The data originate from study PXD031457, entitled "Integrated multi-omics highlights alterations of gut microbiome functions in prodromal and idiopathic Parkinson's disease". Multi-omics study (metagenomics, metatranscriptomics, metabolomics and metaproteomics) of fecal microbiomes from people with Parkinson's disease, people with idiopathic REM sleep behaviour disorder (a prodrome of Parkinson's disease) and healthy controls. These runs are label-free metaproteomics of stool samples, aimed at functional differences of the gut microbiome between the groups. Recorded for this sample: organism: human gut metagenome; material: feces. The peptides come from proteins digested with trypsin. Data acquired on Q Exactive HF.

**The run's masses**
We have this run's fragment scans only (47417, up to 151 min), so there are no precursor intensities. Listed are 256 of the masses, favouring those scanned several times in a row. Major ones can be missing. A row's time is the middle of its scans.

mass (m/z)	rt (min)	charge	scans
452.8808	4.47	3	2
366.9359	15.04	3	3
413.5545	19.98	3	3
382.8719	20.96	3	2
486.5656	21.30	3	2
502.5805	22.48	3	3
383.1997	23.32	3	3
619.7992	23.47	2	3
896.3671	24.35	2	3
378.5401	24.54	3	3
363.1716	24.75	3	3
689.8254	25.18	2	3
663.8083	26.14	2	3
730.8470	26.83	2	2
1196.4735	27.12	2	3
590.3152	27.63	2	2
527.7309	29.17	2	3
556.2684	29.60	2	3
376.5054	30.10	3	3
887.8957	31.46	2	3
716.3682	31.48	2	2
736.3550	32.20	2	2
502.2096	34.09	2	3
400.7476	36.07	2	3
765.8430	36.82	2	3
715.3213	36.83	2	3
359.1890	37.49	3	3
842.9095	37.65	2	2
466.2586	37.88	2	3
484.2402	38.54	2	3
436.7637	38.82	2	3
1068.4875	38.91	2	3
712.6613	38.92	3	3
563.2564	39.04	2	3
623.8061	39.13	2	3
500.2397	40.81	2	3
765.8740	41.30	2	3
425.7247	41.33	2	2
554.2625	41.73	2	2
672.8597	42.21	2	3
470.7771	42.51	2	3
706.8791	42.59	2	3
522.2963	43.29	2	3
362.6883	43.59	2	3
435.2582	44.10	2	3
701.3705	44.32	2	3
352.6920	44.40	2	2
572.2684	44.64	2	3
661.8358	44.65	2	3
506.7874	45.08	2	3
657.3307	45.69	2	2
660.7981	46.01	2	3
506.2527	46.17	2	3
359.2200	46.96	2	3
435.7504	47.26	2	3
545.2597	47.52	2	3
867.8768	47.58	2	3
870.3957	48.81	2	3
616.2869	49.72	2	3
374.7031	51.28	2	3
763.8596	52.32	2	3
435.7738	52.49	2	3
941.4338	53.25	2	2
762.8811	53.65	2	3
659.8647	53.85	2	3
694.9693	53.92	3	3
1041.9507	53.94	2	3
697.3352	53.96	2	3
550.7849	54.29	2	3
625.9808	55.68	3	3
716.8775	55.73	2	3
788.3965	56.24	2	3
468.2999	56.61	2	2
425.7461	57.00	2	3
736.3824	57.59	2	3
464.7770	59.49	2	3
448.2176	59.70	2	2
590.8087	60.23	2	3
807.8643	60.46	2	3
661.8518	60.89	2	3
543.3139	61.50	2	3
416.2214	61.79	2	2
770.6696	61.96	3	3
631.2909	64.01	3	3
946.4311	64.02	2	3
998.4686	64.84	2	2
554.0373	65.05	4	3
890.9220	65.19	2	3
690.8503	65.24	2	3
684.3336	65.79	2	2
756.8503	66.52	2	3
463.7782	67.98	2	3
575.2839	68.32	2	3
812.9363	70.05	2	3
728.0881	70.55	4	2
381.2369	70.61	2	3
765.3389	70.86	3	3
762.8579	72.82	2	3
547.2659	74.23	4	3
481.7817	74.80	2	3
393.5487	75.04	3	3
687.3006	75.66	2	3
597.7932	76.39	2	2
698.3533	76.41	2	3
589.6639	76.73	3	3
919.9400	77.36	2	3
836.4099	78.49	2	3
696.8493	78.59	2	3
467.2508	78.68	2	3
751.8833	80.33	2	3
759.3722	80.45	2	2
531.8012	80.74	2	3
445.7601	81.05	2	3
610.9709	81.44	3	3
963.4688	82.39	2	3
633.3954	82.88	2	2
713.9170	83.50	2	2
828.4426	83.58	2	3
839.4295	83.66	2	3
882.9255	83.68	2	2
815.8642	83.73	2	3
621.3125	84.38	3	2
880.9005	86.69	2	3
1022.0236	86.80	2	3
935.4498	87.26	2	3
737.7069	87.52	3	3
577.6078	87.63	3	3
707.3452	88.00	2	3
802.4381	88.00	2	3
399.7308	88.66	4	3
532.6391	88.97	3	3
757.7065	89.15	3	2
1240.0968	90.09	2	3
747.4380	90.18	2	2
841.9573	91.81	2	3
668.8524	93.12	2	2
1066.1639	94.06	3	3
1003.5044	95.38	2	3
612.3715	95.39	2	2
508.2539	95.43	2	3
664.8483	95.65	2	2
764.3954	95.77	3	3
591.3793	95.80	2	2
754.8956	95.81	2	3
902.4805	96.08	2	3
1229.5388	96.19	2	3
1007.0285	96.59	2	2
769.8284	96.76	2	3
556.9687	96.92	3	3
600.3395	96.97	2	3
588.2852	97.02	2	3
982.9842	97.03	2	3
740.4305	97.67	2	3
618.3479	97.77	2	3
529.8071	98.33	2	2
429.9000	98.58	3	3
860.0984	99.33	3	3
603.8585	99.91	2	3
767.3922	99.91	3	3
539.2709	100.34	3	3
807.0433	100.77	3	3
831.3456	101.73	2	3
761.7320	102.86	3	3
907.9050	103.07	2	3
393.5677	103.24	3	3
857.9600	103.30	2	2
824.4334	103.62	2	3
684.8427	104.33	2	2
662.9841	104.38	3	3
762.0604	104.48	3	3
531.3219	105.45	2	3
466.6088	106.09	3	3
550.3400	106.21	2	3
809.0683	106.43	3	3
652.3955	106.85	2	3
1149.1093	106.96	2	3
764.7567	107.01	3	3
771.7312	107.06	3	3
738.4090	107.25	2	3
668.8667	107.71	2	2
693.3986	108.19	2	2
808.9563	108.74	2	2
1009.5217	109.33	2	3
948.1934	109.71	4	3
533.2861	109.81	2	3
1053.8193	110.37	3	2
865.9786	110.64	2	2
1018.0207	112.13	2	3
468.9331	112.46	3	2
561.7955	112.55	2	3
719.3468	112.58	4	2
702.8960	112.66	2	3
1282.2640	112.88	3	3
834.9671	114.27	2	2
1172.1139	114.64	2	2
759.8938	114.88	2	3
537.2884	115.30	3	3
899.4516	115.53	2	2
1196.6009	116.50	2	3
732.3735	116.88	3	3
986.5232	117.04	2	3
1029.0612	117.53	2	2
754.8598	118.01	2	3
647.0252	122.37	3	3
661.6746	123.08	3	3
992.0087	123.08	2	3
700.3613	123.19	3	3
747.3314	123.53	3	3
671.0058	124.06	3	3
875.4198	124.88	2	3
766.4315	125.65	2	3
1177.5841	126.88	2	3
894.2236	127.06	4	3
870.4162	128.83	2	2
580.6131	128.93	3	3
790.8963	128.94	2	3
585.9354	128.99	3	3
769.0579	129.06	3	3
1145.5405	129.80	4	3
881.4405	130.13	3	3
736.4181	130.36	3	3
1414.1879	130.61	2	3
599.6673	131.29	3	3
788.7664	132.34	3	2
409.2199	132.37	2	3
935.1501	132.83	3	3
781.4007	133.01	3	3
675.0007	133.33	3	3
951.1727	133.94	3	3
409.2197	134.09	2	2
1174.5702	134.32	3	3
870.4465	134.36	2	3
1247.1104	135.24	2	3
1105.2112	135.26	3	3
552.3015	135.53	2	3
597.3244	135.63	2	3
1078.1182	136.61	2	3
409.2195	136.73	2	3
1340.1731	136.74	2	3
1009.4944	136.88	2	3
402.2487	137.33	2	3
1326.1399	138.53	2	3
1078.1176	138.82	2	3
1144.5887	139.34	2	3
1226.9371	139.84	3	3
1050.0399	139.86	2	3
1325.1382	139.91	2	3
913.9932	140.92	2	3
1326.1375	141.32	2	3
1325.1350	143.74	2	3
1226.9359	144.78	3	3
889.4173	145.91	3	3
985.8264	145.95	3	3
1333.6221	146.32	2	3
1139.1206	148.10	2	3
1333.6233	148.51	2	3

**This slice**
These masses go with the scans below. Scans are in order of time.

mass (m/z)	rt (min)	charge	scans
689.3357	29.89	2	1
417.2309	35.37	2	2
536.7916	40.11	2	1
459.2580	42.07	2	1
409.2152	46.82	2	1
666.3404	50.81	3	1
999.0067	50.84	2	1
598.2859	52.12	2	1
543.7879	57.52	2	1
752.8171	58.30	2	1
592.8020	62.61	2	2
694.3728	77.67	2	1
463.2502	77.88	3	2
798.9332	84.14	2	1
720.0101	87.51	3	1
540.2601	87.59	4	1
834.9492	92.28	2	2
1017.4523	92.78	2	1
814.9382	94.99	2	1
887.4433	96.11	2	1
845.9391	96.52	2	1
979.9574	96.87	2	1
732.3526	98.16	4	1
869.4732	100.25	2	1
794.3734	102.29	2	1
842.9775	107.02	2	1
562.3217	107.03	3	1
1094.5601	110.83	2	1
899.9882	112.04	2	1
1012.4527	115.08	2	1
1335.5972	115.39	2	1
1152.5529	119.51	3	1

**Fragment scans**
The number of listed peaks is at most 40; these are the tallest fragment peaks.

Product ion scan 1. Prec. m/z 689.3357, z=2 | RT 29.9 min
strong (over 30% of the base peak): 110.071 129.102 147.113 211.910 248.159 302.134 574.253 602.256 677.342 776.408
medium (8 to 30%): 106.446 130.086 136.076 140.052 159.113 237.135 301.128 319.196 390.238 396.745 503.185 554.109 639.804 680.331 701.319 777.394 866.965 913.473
Annotated peaks: 129.10: y1-H2O; 776.41: y8; 677.34: y7; 147.11: y1; 110.07: imm H; 602.26: b5; 248.16: y2; 302.13: b3; 237.14: HV internal; 913.47: y9; 136.08: imm Y; 130.09: y1-NH3; 701.32: b6; 639.80: y12++; 680.33: parent-H2O++; 503.19: SDYH internal; 159.11: a2; 319.20: y3; 390.24: y4; 301.13: YH internal
Peptide candidates:
- VSDYHVTGEAATK: 0.99

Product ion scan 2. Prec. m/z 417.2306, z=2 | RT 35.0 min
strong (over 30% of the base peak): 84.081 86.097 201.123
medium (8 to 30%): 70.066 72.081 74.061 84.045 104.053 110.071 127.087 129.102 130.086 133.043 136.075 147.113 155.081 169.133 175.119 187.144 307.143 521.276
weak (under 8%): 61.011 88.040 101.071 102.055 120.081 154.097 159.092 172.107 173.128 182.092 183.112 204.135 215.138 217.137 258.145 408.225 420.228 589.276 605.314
Annotated peaks: 86.10: imm L/I; 84.08: imm K-NH3; 129.10: y1-H2O; 147.11: y1; 307.14: y2; 130.09: y1-NH3; 133.04: imm C(cam); 84.05: imm Q-NH3; 74.06: imm T; 521.28: y4; 408.23: parent-H2O++; 182.09: b2-H2O; 420.23: y3; 172.11: a2; 101.07: a1
Peptide candidates:
- QALTLC[Carbamidomethyl]K: 0.85
- anything else: 0.15

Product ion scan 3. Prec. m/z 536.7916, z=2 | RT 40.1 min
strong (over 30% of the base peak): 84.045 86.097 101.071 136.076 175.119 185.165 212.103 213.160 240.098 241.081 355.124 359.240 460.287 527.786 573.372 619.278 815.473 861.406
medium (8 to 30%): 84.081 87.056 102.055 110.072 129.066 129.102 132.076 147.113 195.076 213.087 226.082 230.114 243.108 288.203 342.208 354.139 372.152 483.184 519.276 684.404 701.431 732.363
Annotated peaks: 175.12: y1; 460.29: y4; 86.10: imm L/I; 84.05: imm E-H2O; 573.37: y5; 527.79: parent-H2O++; 815.47: y7; 359.24: y3; 241.08: b2-NH3; 101.07: a1; 240.10: b2-H2O; 355.12: b3-NH3; 372.15: b3; 701.43: y6; 87.06: imm N; 230.11: a2; 102.06: imm E; 288.20: y2; 243.11: NQ internal; 684.40: y6-NH3; 483.18: b4-NH3; 354.14: b3-H2O
Peptide candidates:
- QENQLTAIR: 0.99

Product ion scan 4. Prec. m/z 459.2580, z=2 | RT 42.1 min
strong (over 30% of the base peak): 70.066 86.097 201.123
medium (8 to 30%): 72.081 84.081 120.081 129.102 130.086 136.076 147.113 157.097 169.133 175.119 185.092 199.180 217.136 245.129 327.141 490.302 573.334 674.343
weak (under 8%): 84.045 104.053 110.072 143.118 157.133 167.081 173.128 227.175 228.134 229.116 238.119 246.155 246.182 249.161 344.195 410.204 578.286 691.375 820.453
Annotated peaks: 70.07: imm P; 120.08: imm F; 72.08: imm V; 129.10: y1-H2O; 147.11: y1; 490.30: y4; 157.10: a2; 84.08: imm K-NH3; 573.33: y5-H2O; 130.09: y1-NH3; 185.09: b2; 245.13: PF internal; 246.18: y2; 344.20: PFV internal; 820.45: y8; 228.13: a3; 167.08: b2-H2O; 410.20: b5-H2O; 238.12: b3-H2O
Peptide candidates:
- PSAATPFVK: 0.99

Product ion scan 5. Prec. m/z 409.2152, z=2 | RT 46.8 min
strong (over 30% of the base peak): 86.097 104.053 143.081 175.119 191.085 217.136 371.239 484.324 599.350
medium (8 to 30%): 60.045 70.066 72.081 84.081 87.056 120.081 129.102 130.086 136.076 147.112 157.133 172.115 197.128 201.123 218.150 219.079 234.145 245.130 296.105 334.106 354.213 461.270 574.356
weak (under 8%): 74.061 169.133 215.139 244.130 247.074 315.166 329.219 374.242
Annotated peaks: 86.10: imm L/I; 191.09: a2; 371.24: y3; 104.05: imm M; 484.32: y4; 599.35: y5; 175.12: y1; 354.21: y3-NH3; 70.07: imm P; 334.11: b3; 72.08: imm V; 219.08: b2; 60.05: a1; 197.13: PV internal; 169.13: PV-CO internal; 247.07: MD internal
Peptide candidates:
- SMDIPVR: 0.95

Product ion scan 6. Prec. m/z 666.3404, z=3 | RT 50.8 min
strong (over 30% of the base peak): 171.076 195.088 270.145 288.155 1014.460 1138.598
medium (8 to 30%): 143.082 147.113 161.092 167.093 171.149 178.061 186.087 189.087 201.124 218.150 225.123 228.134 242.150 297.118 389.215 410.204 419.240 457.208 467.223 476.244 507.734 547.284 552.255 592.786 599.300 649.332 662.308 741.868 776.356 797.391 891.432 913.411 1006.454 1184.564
Annotated peaks: 270.15: b3-H2O; 1014.46: y10; 288.16: b3; 171.08: b2-H2O; 189.09: b2; 1184.56: y12; 741.87: y16++; 776.36: y8; 797.39: y17-NH3++; 913.41: y9; 547.28: y6; 592.79: y12++; 147.11: y1; 228.13: VQ internal; 161.09: a2; 186.09: QG internal; 218.15: y2; 476.24: y5; 507.73: y10++; 201.12: y2-NH3; 649.33: y13++; 662.31: y7; 457.21: y9++; 242.15: GAL internal; 389.22: y4
Peptide candidates:
- STVVQGGALGITHNDASGNAK: 0.99

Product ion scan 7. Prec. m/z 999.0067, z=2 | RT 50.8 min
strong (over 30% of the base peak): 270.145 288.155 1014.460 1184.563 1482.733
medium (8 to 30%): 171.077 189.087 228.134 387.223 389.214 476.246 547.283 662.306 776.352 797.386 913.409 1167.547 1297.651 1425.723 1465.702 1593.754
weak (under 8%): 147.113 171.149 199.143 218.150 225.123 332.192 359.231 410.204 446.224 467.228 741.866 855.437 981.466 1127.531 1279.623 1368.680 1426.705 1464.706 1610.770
Same neutral mass as scan 6, at another charge and at about the same time. The peaks in common include scan 6's y5, y6, y7, y8, y9, y10, y12 and y16++.
Annotated peaks: 270.15: b3-H2O; 288.16: b3; 1184.56: y12; 1482.73: y16; 1014.46: y10; 913.41: y9; 776.35: y8; 1593.75: y17-NH3; 387.22: b4; 547.28: y6; 189.09: b2; 1297.65: y13; 797.39: y17-NH3++; 171.08: b2-H2O; 228.13: VQ internal; 1465.70: y16-NH3; 476.25: y5; 389.21: y4; 662.31: y7; 1167.55: y12-NH3; 218.15: y2; 359.23: a4; 855.44: y18++; 1464.71: y16-H2O; 171.15: VV-CO internal; 741.87: y16++; 1368.68: y14; 332.19: y3; 199.14: VV internal; 147.11: y1
Peptide candidates:
- STVVQGGALGITHNDASGNAK: 0.99

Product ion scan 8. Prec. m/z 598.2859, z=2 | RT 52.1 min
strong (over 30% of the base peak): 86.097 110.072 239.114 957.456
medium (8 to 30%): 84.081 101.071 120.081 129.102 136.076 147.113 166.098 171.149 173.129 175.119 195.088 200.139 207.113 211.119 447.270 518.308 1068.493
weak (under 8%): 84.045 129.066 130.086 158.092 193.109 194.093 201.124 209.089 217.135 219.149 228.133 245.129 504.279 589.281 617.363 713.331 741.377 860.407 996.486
Annotated peaks: 110.07: imm H; 957.46: y7; 239.11: b2; 120.08: imm F; 136.08: imm Y; 175.12: y1; 211.12: a2; 860.41: y6; 589.28: parent-H2O++; 217.14: PF-CO internal; 713.33: y5; 245.13: PF internal; 158.09: y1-NH3
Peptide candidates:
- HTPFFNNYR: 0.98

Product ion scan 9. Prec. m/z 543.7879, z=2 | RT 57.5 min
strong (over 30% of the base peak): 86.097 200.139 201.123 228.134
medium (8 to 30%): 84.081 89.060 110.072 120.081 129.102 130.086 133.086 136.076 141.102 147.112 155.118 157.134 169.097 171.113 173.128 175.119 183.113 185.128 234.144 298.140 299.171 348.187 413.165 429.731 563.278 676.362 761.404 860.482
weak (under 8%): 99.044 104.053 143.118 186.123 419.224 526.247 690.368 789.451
Annotated peaks: 86.10: imm L/I; 201.12: a2; 129.10: y1-H2O; 429.73: y8++; 147.11: y1; 413.17: PAED internal; 84.08: imm K-NH3; 761.40: y7; 234.14: y2; 130.09: y1-NH3; 298.14: PAE internal; 526.25: b5; 690.37: y6
Peptide candidates:
- DIPAEDIVSK: 0.99

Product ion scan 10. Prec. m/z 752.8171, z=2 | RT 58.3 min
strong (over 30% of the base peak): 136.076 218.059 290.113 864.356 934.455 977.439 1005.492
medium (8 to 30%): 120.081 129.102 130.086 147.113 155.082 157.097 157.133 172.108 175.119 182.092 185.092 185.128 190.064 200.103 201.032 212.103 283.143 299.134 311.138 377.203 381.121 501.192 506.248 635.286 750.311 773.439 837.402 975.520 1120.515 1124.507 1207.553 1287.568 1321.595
Annotated peaks: 136.08: imm Y; 218.06: b2; 977.44: y8; 864.36: y7; 283.14: YF-CO internal; 1124.51: y9; 129.10: y1-H2O; 381.12: b3; 120.08: imm F; 147.11: y1; 377.20: y3; 190.06: a2; 506.25: y4; 635.29: y10-H2O++; 750.31: y6; 311.14: YF internal; 1287.57: y10; 130.09: y1-NH3
Peptide candidates:
- GC[Carbamidomethyl]YFLNEDETEK: 0.98

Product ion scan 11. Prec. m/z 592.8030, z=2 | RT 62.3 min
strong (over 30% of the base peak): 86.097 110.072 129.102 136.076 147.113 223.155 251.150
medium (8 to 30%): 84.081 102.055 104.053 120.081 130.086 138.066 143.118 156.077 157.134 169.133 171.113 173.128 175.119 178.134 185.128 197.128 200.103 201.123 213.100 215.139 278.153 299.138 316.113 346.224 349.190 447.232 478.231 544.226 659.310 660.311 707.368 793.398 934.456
Annotated peaks: 223.16: a2; 110.07: imm H; 86.10: imm L/I; 129.10: y1-H2O; 251.15: b2; 147.11: y1; 84.08: imm K-NH3; 130.09: y1-NH3; 934.46: y8; 278.15: y2; 104.05: imm M; 349.19: y3; 102.06: imm E; 316.11: DEA internal; 346.22: b3-H2O; 707.37: b6; 478.23: y4
Peptide candidates:
- HIIDIDEAMK: 0.99

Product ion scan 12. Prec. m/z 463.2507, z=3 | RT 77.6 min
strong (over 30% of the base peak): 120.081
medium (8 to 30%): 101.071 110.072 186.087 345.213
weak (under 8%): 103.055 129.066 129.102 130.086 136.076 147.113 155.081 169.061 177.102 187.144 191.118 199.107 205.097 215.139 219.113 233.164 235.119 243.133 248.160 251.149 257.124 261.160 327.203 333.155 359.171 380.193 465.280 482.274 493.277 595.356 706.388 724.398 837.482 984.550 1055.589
Annotated peaks: 120.08: imm F; 345.21: y3; 110.07: imm H; 186.09: GQ internal; 101.07: imm Q; 191.12: AF-CO internal; 724.40: y6; 177.10: a2; 147.11: y1; 837.48: y7; 235.12: HP internal; 380.19: ELH internal; 129.10: y1-H2O; 205.10: b2; 257.12: GQA internal; 233.16: FL-CO internal; 219.11: AF internal; 595.36: y5; 333.16: b3; 493.28: LELH internal; 248.16: y2; 130.09: y1-NH3; 482.27: y4; 243.13: LE internal; 251.15: LH internal; 984.55: y8; 327.20: y3-H2O; 215.14: LE-CO internal; 199.11: PT internal; 706.39: y6-H2O; 1055.59: y9; 261.16: FL internal
Peptide candidates:
- FGQAFLELHPTK: 0.99

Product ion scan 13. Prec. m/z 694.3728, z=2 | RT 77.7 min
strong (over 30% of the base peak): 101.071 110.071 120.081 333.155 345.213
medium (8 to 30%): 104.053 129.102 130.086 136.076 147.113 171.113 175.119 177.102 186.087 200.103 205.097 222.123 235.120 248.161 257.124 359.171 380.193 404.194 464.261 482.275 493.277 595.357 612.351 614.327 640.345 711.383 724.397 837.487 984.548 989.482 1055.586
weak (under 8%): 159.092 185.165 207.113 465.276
Same neutral mass as scan 12, in a different charge state and at about the same time. Shared peaks include that scan's y2, y3, y4, y5, y6, y7, y8 and y9.
Annotated peaks: 120.08: imm F; 345.21: y3; 101.07: imm Q; 333.16: b3; 110.07: imm H; 147.11: y1; 837.49: y7; 984.55: y8; 205.10: b2; 1055.59: y9; 186.09: GQ internal; 129.10: y1-H2O; 235.12: HP internal; 724.40: y6; 482.28: y4; 464.26: y4-H2O; 257.12: GQA internal; 380.19: ELH internal; 130.09: y1-NH3; 404.19: b4; 595.36: y5; 493.28: LELH internal; 177.10: a2; 248.16: y2; 200.10: QA internal
Peptide candidates:
- FGQAFLELHPTK: 0.99

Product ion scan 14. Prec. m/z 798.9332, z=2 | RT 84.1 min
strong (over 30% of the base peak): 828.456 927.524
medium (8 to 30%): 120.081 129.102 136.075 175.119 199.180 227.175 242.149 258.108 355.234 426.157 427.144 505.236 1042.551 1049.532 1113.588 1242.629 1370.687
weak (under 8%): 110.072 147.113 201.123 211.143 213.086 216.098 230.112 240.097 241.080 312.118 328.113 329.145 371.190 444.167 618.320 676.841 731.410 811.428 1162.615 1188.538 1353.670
Annotated peaks: 828.46: y7; 927.52: y8; 1113.59: y10; 1042.55: y9; 199.18: a2; 1242.63: y11; 175.12: y1; 258.11: QE internal; 242.15: LQ internal; 227.18: b2; 505.24: y4; 355.23: b3; 1370.69: y12; 618.32: y5; 240.10: QE-H2O internal; 676.84: y12-H2O++; 811.43: y7-NH3; 329.15: QEA internal; 371.19: LQE internal; 1353.67: y12-NH3; 230.11: QE-CO internal; 731.41: y6; 211.14: PL internal; 201.12: LS internal
Peptide candidates:
- ILQEADVPLLSNER: 0.99

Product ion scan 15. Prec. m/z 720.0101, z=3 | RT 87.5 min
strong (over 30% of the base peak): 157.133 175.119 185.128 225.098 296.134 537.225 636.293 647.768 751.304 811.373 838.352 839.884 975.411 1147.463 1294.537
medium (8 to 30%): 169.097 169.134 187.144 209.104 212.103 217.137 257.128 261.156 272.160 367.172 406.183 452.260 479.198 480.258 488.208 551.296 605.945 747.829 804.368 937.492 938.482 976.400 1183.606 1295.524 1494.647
Annotated peaks: 838.35: y7; 185.13: b2; 157.13: a2; 636.29: y5; 975.41: y8; 1294.54: y11; 175.12: y1; 1147.46: y10; 296.13: ASH internal; 225.10: SH internal; 647.77: y11++; 839.88: y15++; 537.23: y4; 480.26: b5; 747.83: y13++; 551.30: b6; 209.10: HA internal; 804.37: y14++; 406.18: y3; 367.17: ASHA internal; 452.26: a5; 488.21: y8++; 272.16: LAS internal; 479.20: y8-H2O++; 1183.61: b12; 1494.65: y13
Peptide candidates:
- ALASHALSIFGDHSDVMAC[Carbamidomethyl]R: 0.99

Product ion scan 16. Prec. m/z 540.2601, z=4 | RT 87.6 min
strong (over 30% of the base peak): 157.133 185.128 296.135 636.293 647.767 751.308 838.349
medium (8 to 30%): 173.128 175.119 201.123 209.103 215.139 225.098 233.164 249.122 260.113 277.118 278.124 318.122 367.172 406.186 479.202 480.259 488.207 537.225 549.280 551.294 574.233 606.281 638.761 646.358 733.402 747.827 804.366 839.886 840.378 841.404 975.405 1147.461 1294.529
Same neutral mass as scan 15, in a different charge state and at about the same time. Recurring here: that scan's y8, y8++, y10, y11, y11++, y13++, y14++ and y15++.
Annotated peaks: 157.13: a2; 838.35: y7; 296.14: ASH internal; 647.77: y11++; 636.29: y5; 185.13: b2; 225.10: SH internal; 175.12: y1; 537.23: y4; 367.17: ASHA internal; 406.19: y3; 488.21: y8++; 173.13: LS-CO internal; 209.10: HA internal; 975.41: y8; 1147.46: y10; 278.12: ASH-H2O internal; 480.26: b5; 747.83: y13++; 574.23: y10++; 1294.53: y11; 646.36: b7-H2O; 733.40: b8-H2O; 804.37: y14++; 479.20: y8-H2O++; 551.29: b6; 638.76: y11-H2O++; 839.89: y15++; 201.12: LS internal; 318.12: y2-NH3
Peptide candidates:
- ALASHALSIFGDHSDVMAC[Carbamidomethyl]R: 0.99

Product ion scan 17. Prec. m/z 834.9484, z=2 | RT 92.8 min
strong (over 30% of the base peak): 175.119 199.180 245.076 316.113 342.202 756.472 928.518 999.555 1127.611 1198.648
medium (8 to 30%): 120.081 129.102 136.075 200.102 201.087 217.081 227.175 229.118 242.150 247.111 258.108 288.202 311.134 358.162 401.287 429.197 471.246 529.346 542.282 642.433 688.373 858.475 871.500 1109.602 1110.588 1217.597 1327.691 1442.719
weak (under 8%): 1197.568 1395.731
Annotated peaks: 756.47: y7; 928.52: y9; 999.56: y10; 199.18: a2; 316.11: DEA internal; 245.08: DE internal; 175.12: y1; 342.20: b3; 1127.61: y11; 1198.65: y12; 871.50: y8; 227.18: b2; 529.35: y5; 1110.59: y11-NH3; 429.20: LDEA internal; 229.12: LD internal; 200.10: AQ internal; 358.16: LDE internal; 1442.72: y14; 288.20: y2; 642.43: y6; 401.29: y3; 1109.60: y11-H2O; 201.09: EA internal; 471.25: b4; 542.28: b5; 217.08: DE-CO internal; 1327.69: y13; 242.15: IGA internal; 1197.57: b12
Peptide candidates:
- LLDEAQAGDNIGALLR: 0.99

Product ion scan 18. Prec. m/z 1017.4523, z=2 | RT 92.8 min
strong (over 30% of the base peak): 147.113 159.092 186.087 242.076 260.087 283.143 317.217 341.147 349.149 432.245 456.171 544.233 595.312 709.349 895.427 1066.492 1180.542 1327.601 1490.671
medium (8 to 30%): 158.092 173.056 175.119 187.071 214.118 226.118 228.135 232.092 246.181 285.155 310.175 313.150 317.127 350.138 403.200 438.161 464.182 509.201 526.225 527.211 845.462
Annotated peaks: 242.08: b3-H2O; 260.09: b3; 1327.60: y11; 709.35: y6; 1180.54: y10; 1066.49: y9; 147.11: y1; 895.43: y7; 544.23: b6; 341.15: b4-H2O; 595.31: y5; 432.25: y4; 1490.67: y12; 186.09: NA internal; 159.09: imm W; 349.15: NAY internal; 456.17: b5-NH3; 317.22: y3; 214.12: VN internal; 285.16: VNA internal; 527.21: b6-NH3; 232.09: a3; 158.09: NA-CO internal; 173.06: b2; 246.18: y2; 526.23: b6-H2O; 187.07: DA internal
Peptide candidates:
- DGSVNAYFNGNWNYDAVK: 0.99

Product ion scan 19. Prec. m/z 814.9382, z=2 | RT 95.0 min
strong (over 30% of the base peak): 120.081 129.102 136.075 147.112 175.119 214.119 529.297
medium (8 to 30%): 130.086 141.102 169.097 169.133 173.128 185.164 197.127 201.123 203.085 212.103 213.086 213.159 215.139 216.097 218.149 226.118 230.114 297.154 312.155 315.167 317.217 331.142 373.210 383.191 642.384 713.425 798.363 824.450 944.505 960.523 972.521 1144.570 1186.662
Annotated peaks: 529.30: y5; 129.10: y1-H2O; 147.11: y1; 214.12: b2; 972.52: y9; 312.16: PDV internal; 201.12: y2-NH3; 317.22: y3; 331.14: MQA internal; 383.19: PDVA internal; 218.15: y2; 713.43: y7; 642.38: y6; 1186.66: y11; 315.17: b3; 824.45: y8-NH3; 297.15: b3-H2O; 130.09: y1-NH3
Peptide candidates:
- VNTQTIMQALPDVAK: 0.99

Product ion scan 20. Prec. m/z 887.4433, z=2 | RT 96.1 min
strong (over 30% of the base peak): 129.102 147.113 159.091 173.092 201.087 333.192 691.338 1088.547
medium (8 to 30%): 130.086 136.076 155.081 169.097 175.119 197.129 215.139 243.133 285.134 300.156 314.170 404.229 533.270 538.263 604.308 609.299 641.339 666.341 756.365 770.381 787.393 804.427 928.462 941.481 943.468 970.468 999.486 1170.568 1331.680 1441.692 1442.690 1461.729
Annotated peaks: 201.09: b2; 159.09: imm W; 147.11: y1; 173.09: a2; 129.10: y1-H2O; 691.34: y6; 333.19: y2; 1088.55: y9; 130.09: y1-NH3; 941.48: y8; 804.43: y7; 314.17: b3; 404.23: y3; 243.13: EL internal; 1331.68: y12; 215.14: EL-CO internal; 300.16: LEG internal; 1442.69: y13-H2O; 666.34: y12++; 285.13: FH internal; 970.47: b9; 604.31: y5; 533.27: y4; 1170.57: b11; 1441.69: b14
Peptide candidates:
- AELEGSVFHLSAEAWK: 0.99

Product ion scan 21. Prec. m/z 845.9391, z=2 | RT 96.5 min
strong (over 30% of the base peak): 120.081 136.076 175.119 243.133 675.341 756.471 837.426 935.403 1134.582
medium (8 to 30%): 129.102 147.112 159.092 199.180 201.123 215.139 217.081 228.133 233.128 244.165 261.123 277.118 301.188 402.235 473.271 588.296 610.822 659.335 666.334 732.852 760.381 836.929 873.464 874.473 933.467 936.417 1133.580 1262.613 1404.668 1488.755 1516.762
Annotated peaks: none made
Peptide candidates: not identified

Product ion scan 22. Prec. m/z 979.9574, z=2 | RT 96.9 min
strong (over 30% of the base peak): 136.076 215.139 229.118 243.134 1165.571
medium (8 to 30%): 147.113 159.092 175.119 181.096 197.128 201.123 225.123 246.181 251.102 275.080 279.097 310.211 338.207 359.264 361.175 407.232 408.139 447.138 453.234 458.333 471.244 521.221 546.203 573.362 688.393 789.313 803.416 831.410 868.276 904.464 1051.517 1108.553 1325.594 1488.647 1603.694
Annotated peaks: 215.14: a2; 243.13: b2; 136.08: imm Y; 1165.57: y11; 229.12: ID internal; 453.23: b4-H2O; 147.11: y1; 359.26: y3; 1325.59: y12; 458.33: y4; 251.10: DY-CO internal; 338.21: b3-H2O; 904.46: y8; 573.36: y5; 225.12: b2-H2O; 246.18: y2; 279.10: DY internal; 688.39: y6; 275.08: C[Carbamidomethyl]GG internal; 1108.55: y10; 1603.69: y14; 471.24: b4; 803.42: y7; 1051.52: y9; 1488.65: y13; 447.14: TDDD internal; 201.12: ID-CO internal
Peptide candidates:
- ELIDYC[Carbamidomethyl]GGFTDDDVLVK: 0.99

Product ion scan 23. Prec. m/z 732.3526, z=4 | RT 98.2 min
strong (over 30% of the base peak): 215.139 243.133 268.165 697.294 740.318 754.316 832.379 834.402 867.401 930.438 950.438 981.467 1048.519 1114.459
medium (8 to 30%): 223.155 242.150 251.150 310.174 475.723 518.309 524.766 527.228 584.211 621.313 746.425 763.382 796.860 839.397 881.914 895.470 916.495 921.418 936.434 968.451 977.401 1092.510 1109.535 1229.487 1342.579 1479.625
Annotated peaks: 754.32: b7; 930.44: y16++; 950.44: b9-H2O; 243.13: EL internal; 867.40: b8; 268.17: PVA internal; 697.29: b6; 215.14: IT internal; 832.38: y14++; 740.32: y12++; 1114.46: y9; 527.23: y4; 977.40: y8; 1229.49: y10; 584.21: b5; 251.15: LH internal; 1342.58: y11; 968.45: b9; 518.31: PVALH internal; 310.17: y2; 796.86: y13++; 223.16: LH-CO internal; 881.91: y15++; 1479.63: y12; 475.72: b9-H2O++
Peptide candidates:
- AMHDELGITVPVALHLDHGTYEGC[Carbamidomethyl]YK: 0.99

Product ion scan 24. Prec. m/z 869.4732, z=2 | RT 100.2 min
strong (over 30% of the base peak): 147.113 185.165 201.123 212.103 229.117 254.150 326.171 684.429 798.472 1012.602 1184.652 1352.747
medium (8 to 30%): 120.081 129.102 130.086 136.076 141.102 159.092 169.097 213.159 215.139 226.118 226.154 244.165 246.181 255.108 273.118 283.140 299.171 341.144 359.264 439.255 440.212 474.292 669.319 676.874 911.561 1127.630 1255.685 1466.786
Annotated peaks: 684.43: y6; 1184.65: y11; 185.17: IV-CO internal; 147.11: y1; 798.47: y7; 326.17: PLD internal; 201.12: LD-CO internal; 229.12: LD internal; 1012.60: y9; 254.15: b3-H2O; 212.10: NP internal; 1352.75: y13; 676.87: y13++; 129.10: y1-H2O; 1255.69: y12; 246.18: y2; 244.17: a3; 341.14: PAGD internal; 1466.79: y15; 130.09: y1-NH3; 474.29: y4; 1127.63: y10; 213.16: IV internal; 911.56: y8; 215.14: TI internal; 226.12: GPA internal; 439.26: PLDI internal; 283.14: GGPA internal; 359.26: y3; 141.10: PA-CO internal; 169.10: PA internal; 440.21: NPLD internal
Peptide candidates:
- GTIGGPAGDTLNPLDIVK: 0.99

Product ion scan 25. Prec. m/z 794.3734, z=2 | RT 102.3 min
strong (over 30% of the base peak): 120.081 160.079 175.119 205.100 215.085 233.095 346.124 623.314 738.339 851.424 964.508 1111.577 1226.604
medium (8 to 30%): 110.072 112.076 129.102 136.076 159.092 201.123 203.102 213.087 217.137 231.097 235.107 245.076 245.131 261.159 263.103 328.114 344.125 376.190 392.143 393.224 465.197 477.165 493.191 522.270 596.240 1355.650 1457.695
Annotated peaks: 851.42: y7; 623.31: y5; 738.34: y6; 964.51: y8; 120.08: imm F; 346.12: TED internal; 175.12: y1; 205.10: a2; 215.09: b2-H2O; 1111.58: y9; 233.10: b2; 1226.60: y10; 393.22: y3; 477.17: b4; 1355.65: y11; 231.10: TE internal; 245.08: ED internal; 344.13: b3-H2O; 263.10: DF internal; 203.10: TE-CO internal; 392.14: EDF internal; 493.19: TEDF internal; 522.27: y4; 213.09: TE-H2O internal; 261.16: FL internal; 235.11: DF-CO internal; 328.11: TED-H2O internal
Peptide candidates:
- MTEDFLLDTEFAR: 0.99

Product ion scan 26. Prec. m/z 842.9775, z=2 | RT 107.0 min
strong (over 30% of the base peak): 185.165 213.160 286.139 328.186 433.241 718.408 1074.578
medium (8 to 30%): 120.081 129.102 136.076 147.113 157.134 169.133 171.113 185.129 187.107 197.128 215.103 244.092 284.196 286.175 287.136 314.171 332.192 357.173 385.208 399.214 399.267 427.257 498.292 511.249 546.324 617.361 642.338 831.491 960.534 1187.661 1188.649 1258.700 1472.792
Annotated peaks: 328.19: b3; 185.17: a2; 433.24: y4; 213.16: b2; 1074.58: y10; 718.41: y7; 286.14: DVA internal; 1187.66: y11; 385.21: VDVA internal; 546.32: y5; 1258.70: y12; 617.36: y6; 215.10: VD internal; 187.11: VD-CO internal; 498.29: b5; 332.19: y3; 831.49: y8; 314.17: VDV internal; 129.10: y1-H2O; 960.53: y9; 244.09: NE internal; 185.13: AI internal; 147.11: y1; 427.26: b4; 284.20: VAI internal; 1472.79: y14; 157.13: AI-CO internal; 287.14: TGQ internal; 286.18: ITA internal; 171.11: VA internal
Peptide candidates:
- IVDVAINEITAITGQK: 0.99

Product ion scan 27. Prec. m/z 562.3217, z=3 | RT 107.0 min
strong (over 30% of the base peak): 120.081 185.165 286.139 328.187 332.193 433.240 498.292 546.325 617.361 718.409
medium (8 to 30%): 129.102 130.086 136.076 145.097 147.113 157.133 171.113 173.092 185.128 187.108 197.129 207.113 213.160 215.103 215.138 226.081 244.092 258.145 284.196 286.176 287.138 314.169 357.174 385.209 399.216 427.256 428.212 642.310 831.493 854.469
Same neutral mass as scan 26, in a different charge state and at about the same time. Recurring here: scan 26's b5, y1, y3, y4, y5, y6, y7 and y8.
Annotated peaks: 718.41: y7; 185.17: a2; 433.24: y4; 286.14: DVA internal; 546.33: y5; 617.36: y6; 498.29: b5; 328.19: b3; 332.19: y3; 213.16: b2; 244.09: NE internal; 129.10: y1-H2O; 215.10: VD internal; 147.11: y1; 187.11: VD-CO internal; 385.21: VDVA internal; 215.14: IT internal; 357.17: INE internal; 831.49: y8; 226.08: NE-H2O internal; 157.13: AI-CO internal; 854.47: b8; 185.13: AI internal; 286.18: ITA internal; 258.15: y2-NH3; 173.09: TA internal; 427.26: b4; 130.09: y1-NH3; 145.10: TA-CO internal; 197.13: IT-H2O internal; 284.20: VAI internal; 314.17: VDV internal; 171.11: VA internal; 428.21: AINE internal
Peptide candidates:
- IVDVAINEITAITGQK: 0.99

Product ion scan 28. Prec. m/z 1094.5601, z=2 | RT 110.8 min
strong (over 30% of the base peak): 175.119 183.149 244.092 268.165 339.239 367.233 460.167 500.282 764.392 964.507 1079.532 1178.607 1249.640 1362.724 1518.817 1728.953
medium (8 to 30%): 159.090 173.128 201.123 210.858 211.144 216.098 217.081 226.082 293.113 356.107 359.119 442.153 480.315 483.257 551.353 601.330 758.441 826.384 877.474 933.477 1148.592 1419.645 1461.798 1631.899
Annotated peaks: 1362.72: y12; 964.51: y8; 1249.64: y11; 500.28: y4; 1079.53: y9; 1518.82: y14; 1728.95: y16; 1178.61: y10; 244.09: b2; 764.39: y6; 175.12: y1; 460.17: b4; 268.17: PIG internal; 183.15: PI-CO internal; 367.23: PIGV internal; 601.33: y5; 359.12: b3; 201.12: SI internal; 217.08: DT internal; 1461.80: y13; 211.14: PI internal; 216.10: a2; 483.26: y4-NH3; 173.13: SI-CO internal; 877.47: y7; 551.35: PIGVLA internal; 480.32: PIGVL internal; 226.08: b2-H2O; 1631.90: y15; 442.15: b4-H2O
Peptide candidates:
- NEDTPIGVLAVDSIYTPVER: 0.99

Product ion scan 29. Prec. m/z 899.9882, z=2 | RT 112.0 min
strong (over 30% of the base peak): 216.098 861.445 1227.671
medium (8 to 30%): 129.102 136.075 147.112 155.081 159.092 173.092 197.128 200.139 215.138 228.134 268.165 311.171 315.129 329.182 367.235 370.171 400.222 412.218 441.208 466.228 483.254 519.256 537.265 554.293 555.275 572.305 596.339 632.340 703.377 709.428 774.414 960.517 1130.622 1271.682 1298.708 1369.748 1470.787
Annotated peaks: 1227.67: y12; 216.10: b2; 861.45: y8; 519.26: y4; 632.34: y5; 703.38: y6; 329.18: b3; 1298.71: y13; 268.17: PGL internal; 367.24: PGLV internal; 572.31: b6; 483.25: b5-H2O; 960.52: y9; 554.29: b6-H2O; 1369.75: y14; 228.13: NI internal; 774.41: y7; 311.17: b3-H2O; 155.08: PG internal; 412.22: b4-H2O; 173.09: TA internal; 1470.79: y15; 1130.62: y11; 555.28: b6-NH3; 147.11: y1; 215.14: IT internal; 129.10: y1-H2O; 159.09: imm W; 197.13: IT-H2O internal; 200.14: NI-CO internal; 400.22: NITA internal
Peptide candidates:
- TNITAAPGLVSAALGWEK: 0.99

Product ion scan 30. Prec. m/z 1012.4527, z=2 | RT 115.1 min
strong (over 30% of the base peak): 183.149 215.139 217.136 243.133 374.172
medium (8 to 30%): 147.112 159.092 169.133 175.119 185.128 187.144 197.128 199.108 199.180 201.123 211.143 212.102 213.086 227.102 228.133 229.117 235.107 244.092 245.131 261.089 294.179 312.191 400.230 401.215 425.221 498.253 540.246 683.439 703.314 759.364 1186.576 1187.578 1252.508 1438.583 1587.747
Annotated peaks: 243.13: b2; 374.17: b3; 215.14: a2; 147.11: y1; 540.25: y4; 294.18: y2; 1438.58: y12; 703.31: y5; 1252.51: y10; 425.22: y3; 244.09: DAG internal
Peptide candidates:
- IEMLVDAGSFEEYDMFK: 0.99

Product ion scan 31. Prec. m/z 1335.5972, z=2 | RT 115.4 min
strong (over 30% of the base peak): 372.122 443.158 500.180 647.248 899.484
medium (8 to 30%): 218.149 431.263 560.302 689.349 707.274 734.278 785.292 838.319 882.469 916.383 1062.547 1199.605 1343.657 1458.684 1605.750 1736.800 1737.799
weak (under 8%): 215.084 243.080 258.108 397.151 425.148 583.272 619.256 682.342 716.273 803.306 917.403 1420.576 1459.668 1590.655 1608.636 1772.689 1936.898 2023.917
Annotated peaks: 500.18: b5; 899.48: y8; 443.16: b4; 647.25: b6; 372.12: b3; 218.15: y2; 1343.66: y12; 1062.55: y9; 1737.80: y15 iso1; 1736.80: y15; 1605.75: y14; 734.28: b7; 689.35: y6; 916.38: b9-H2O; 431.26: y4; 1199.61: y10; 1458.68: y13; 560.30: y5; 243.08: b2; 682.34: PIEENV internal; 215.08: a2; 583.27: PIEEN internal; 716.27: b7-H2O; 619.26: a6; 425.15: b4-H2O; 803.31: b8-H2O; 258.11: EAG internal; 1608.64: b15; 2023.92: y18; 1936.90: y17
Peptide candidates:
- C[Pyro-carbamidomethyl]VEAGFSSIMFDGSHYPIEENVAK: 0.75
- anything else: 0.25

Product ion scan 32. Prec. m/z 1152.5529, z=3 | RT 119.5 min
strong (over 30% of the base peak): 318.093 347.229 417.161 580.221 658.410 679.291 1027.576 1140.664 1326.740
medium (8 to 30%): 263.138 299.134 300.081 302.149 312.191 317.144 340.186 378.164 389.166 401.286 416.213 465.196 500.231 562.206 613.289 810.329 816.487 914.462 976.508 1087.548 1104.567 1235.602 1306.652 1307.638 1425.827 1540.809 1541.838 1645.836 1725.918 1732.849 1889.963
Annotated peaks: 658.41: y6; 580.22: b5; 417.16: b4; 318.09: b3; 679.29: b6; 347.23: y3; 976.51: y9; 263.14: VY internal; 1645.84: y15; 1732.85: y16; 389.17: a4; 816.49: y8; 1104.57: y10; 300.08: b3-H2O; 500.23: PSVSE internal; 1087.55: y10-NH3; 1306.65: y12; 1235.60: y11; 810.33: b7; 378.16: DVY internal; 302.15: PFG internal; 562.21: b5-H2O; 312.19: PTI internal; 914.46: y17-H2O++; 465.20: SDVY internal; 340.19: PLE internal
Peptide candidates:
- DSDVYVMPSVSEPFGISPLEAMQC[Carbamidomethyl]GTPTIISK: 0.90
Looks chimeric with: STQVYGQDVWLPAETLDLIR/2 at m/z 1152.60, with 317.14: b3; 401.29: y3; 416.21: b4; 1027.58: y9; 1140.66: y10; 1326.74: y11; 1725.92: y15

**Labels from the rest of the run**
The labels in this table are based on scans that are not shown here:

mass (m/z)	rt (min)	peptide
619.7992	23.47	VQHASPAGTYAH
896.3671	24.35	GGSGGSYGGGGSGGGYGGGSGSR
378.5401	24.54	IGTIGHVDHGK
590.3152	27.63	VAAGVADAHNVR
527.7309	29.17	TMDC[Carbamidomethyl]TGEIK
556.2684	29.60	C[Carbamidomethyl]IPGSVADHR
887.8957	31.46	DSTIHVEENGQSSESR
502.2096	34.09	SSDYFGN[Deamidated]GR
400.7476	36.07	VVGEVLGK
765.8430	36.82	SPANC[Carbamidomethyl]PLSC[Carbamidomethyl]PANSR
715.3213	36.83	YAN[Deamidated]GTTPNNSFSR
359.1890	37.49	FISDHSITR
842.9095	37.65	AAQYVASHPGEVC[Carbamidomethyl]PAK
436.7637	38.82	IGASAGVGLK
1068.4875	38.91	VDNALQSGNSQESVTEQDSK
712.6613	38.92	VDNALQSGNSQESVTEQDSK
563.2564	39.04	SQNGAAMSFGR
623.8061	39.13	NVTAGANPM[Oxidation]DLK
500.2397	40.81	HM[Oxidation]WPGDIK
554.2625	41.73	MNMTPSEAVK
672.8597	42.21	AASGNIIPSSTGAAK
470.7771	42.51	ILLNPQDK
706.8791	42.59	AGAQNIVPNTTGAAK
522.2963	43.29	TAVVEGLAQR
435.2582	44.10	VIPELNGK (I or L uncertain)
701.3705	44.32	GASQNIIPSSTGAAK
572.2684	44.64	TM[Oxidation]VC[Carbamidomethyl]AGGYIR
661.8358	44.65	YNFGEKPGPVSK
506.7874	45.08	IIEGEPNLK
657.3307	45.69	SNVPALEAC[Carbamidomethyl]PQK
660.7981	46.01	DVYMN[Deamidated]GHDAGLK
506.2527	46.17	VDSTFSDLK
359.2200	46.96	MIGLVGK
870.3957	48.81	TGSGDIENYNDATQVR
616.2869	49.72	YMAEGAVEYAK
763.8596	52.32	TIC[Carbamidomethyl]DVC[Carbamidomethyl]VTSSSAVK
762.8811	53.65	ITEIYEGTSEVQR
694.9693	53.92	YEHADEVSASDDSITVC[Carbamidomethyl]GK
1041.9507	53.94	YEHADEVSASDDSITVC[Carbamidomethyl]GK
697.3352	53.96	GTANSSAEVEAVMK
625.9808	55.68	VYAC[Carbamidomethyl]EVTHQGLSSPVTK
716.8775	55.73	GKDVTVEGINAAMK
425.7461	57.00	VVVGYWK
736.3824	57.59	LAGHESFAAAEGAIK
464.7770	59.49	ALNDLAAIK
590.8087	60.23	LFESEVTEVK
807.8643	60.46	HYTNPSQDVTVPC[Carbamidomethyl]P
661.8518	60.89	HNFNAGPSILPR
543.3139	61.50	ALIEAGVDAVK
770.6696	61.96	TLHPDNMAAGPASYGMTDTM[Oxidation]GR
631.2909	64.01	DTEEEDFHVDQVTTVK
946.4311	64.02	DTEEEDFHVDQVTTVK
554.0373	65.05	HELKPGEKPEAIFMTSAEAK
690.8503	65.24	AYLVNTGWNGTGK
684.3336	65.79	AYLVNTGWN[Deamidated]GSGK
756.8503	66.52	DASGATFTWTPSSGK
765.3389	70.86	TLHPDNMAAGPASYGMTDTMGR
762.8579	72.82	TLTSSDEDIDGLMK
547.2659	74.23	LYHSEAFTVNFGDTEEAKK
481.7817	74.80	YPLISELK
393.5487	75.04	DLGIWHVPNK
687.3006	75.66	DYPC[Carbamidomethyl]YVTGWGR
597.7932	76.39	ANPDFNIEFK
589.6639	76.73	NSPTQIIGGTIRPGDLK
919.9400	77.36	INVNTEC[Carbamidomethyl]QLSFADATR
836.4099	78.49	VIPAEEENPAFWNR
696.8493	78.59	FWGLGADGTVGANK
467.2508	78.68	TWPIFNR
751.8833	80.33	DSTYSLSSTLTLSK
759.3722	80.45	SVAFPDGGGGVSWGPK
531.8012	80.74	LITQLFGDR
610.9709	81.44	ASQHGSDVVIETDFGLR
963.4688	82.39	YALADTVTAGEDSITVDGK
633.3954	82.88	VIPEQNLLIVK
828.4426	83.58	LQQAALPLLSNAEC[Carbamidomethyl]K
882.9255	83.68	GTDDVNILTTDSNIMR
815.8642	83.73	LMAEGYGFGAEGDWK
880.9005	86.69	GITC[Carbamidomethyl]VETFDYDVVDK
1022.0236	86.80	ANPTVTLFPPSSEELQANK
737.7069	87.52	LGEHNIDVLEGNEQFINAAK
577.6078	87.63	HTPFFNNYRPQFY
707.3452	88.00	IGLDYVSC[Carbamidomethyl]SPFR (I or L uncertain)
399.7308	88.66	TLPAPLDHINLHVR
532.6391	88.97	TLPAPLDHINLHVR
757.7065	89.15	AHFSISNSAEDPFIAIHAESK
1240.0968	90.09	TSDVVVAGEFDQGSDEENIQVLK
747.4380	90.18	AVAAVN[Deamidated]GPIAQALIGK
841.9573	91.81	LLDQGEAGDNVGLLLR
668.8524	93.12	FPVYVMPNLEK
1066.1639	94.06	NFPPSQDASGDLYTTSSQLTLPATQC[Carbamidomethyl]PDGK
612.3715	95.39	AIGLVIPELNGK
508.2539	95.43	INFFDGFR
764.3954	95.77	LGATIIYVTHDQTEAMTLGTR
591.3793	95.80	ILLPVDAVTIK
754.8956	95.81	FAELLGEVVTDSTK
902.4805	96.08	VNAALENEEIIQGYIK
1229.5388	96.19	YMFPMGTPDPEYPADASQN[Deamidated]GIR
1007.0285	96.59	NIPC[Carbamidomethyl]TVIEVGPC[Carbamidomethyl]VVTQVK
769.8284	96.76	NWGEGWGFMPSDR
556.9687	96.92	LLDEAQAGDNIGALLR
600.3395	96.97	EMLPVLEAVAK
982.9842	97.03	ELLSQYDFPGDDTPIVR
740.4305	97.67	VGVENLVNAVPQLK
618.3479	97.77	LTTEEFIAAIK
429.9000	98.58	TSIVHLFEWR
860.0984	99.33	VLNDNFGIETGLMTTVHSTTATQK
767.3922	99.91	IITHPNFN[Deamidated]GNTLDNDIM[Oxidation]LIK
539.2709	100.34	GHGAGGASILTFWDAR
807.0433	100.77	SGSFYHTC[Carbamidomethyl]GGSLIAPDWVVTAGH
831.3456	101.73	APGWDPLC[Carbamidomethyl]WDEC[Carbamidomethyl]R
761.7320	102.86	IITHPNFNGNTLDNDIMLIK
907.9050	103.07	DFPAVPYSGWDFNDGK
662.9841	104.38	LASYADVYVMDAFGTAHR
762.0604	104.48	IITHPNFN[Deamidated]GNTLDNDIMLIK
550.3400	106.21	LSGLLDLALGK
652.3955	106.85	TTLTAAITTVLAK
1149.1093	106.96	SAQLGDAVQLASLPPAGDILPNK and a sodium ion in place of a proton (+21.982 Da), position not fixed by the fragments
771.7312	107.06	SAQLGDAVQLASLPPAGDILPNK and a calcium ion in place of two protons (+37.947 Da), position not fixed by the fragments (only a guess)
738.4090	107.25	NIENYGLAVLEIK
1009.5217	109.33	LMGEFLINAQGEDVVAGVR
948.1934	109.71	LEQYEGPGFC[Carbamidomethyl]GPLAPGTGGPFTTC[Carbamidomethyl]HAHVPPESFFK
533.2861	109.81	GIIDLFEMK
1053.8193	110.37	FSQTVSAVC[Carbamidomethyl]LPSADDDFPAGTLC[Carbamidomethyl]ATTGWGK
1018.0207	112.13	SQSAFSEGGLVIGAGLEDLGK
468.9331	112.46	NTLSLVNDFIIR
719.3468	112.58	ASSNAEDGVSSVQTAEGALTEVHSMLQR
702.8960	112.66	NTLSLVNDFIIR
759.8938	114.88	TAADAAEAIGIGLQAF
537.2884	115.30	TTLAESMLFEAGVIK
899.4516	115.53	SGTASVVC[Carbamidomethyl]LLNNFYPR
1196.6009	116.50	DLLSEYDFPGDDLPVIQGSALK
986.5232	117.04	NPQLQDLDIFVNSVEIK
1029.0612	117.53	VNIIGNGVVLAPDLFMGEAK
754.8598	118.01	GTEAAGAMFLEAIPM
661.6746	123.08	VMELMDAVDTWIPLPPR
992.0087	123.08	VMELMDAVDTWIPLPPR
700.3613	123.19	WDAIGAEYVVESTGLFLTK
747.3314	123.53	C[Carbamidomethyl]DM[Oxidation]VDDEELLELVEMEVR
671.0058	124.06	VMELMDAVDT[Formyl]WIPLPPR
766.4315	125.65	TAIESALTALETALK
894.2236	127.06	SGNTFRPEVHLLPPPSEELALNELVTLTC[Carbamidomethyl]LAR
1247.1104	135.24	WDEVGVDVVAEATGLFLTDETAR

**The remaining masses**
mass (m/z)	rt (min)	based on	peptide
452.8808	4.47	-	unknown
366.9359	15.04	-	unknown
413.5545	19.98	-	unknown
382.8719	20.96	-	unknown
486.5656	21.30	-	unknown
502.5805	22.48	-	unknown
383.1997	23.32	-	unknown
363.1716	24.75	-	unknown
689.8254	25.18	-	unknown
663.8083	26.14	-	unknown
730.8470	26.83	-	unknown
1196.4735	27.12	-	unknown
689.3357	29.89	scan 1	VSDYHVTGEAATK
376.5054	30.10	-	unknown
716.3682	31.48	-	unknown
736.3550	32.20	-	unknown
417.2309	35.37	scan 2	QALTLC[Carbamidomethyl]K
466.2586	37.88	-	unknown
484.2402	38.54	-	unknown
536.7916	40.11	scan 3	QENQLTAIR
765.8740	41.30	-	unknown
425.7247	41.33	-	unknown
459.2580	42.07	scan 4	PSAATPFVK
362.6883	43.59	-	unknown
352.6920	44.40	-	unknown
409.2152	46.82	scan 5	SMDIPVR
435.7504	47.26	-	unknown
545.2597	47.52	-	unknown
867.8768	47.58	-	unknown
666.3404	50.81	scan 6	STVVQGGALGITHNDASGNAK
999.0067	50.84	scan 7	STVVQGGALGITHNDASGNAK
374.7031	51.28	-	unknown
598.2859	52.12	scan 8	HTPFFNNYR
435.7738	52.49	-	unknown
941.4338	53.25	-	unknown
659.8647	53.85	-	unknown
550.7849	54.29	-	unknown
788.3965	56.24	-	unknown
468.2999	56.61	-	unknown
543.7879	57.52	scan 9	DIPAEDIVSK
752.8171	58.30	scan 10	GC[Carbamidomethyl]YFLNEDETEK
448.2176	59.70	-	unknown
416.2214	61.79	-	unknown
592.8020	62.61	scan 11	HIIDIDEAMK
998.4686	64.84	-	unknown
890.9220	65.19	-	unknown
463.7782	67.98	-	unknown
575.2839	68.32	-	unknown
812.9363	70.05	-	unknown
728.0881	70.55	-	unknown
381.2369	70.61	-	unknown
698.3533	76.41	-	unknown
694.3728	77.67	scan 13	FGQAFLELHPTK
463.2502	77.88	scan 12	FGQAFLELHPTK
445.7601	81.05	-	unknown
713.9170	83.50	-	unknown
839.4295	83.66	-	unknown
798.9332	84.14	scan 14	ILQEADVPLLSNER
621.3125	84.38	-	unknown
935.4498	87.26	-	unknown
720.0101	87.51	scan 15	ALASHALSIFGDHSDVMAC[Carbamidomethyl]R
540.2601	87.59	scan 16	ALASHALSIFGDHSDVMAC[Carbamidomethyl]R
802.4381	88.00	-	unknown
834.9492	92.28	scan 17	LLDEAQAGDNIGALLR
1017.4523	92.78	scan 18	DGSVNAYFNGNWNYDAVK
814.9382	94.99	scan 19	VNTQTIMQALPDVAK
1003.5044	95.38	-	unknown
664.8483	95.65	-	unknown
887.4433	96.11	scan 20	AELEGSVFHLSAEAWK
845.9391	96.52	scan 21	unknown
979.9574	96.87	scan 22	ELIDYC[Carbamidomethyl]GGFTDDDVLVK
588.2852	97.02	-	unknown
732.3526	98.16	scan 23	AMHDELGITVPVALHLDHGTYEGC[Carbamidomethyl]YK
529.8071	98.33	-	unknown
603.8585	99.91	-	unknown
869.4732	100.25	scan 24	GTIGGPAGDTLNPLDIVK
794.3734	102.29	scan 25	MTEDFLLDTEFAR
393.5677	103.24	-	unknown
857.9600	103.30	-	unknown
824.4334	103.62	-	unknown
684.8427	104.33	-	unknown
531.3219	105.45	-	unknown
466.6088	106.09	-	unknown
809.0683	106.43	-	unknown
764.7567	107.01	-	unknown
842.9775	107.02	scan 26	IVDVAINEITAITGQK
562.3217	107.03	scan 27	IVDVAINEITAITGQK
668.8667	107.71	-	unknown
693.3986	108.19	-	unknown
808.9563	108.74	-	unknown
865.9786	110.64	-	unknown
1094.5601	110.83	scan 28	NEDTPIGVLAVDSIYTPVER
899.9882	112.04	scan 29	TNITAAPGLVSAALGWEK
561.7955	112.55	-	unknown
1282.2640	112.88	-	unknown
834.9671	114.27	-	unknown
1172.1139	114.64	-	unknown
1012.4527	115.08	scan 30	IEMLVDAGSFEEYDMFK
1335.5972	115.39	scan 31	C[Pyro-carbamidomethyl]VEAGFSSIMFDGSHYPIEENVAK (uncertain)
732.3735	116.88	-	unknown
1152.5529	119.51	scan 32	DSDVYVMPSVSEPFGISPLEAMQC[Carbamidomethyl]GTPTIISK
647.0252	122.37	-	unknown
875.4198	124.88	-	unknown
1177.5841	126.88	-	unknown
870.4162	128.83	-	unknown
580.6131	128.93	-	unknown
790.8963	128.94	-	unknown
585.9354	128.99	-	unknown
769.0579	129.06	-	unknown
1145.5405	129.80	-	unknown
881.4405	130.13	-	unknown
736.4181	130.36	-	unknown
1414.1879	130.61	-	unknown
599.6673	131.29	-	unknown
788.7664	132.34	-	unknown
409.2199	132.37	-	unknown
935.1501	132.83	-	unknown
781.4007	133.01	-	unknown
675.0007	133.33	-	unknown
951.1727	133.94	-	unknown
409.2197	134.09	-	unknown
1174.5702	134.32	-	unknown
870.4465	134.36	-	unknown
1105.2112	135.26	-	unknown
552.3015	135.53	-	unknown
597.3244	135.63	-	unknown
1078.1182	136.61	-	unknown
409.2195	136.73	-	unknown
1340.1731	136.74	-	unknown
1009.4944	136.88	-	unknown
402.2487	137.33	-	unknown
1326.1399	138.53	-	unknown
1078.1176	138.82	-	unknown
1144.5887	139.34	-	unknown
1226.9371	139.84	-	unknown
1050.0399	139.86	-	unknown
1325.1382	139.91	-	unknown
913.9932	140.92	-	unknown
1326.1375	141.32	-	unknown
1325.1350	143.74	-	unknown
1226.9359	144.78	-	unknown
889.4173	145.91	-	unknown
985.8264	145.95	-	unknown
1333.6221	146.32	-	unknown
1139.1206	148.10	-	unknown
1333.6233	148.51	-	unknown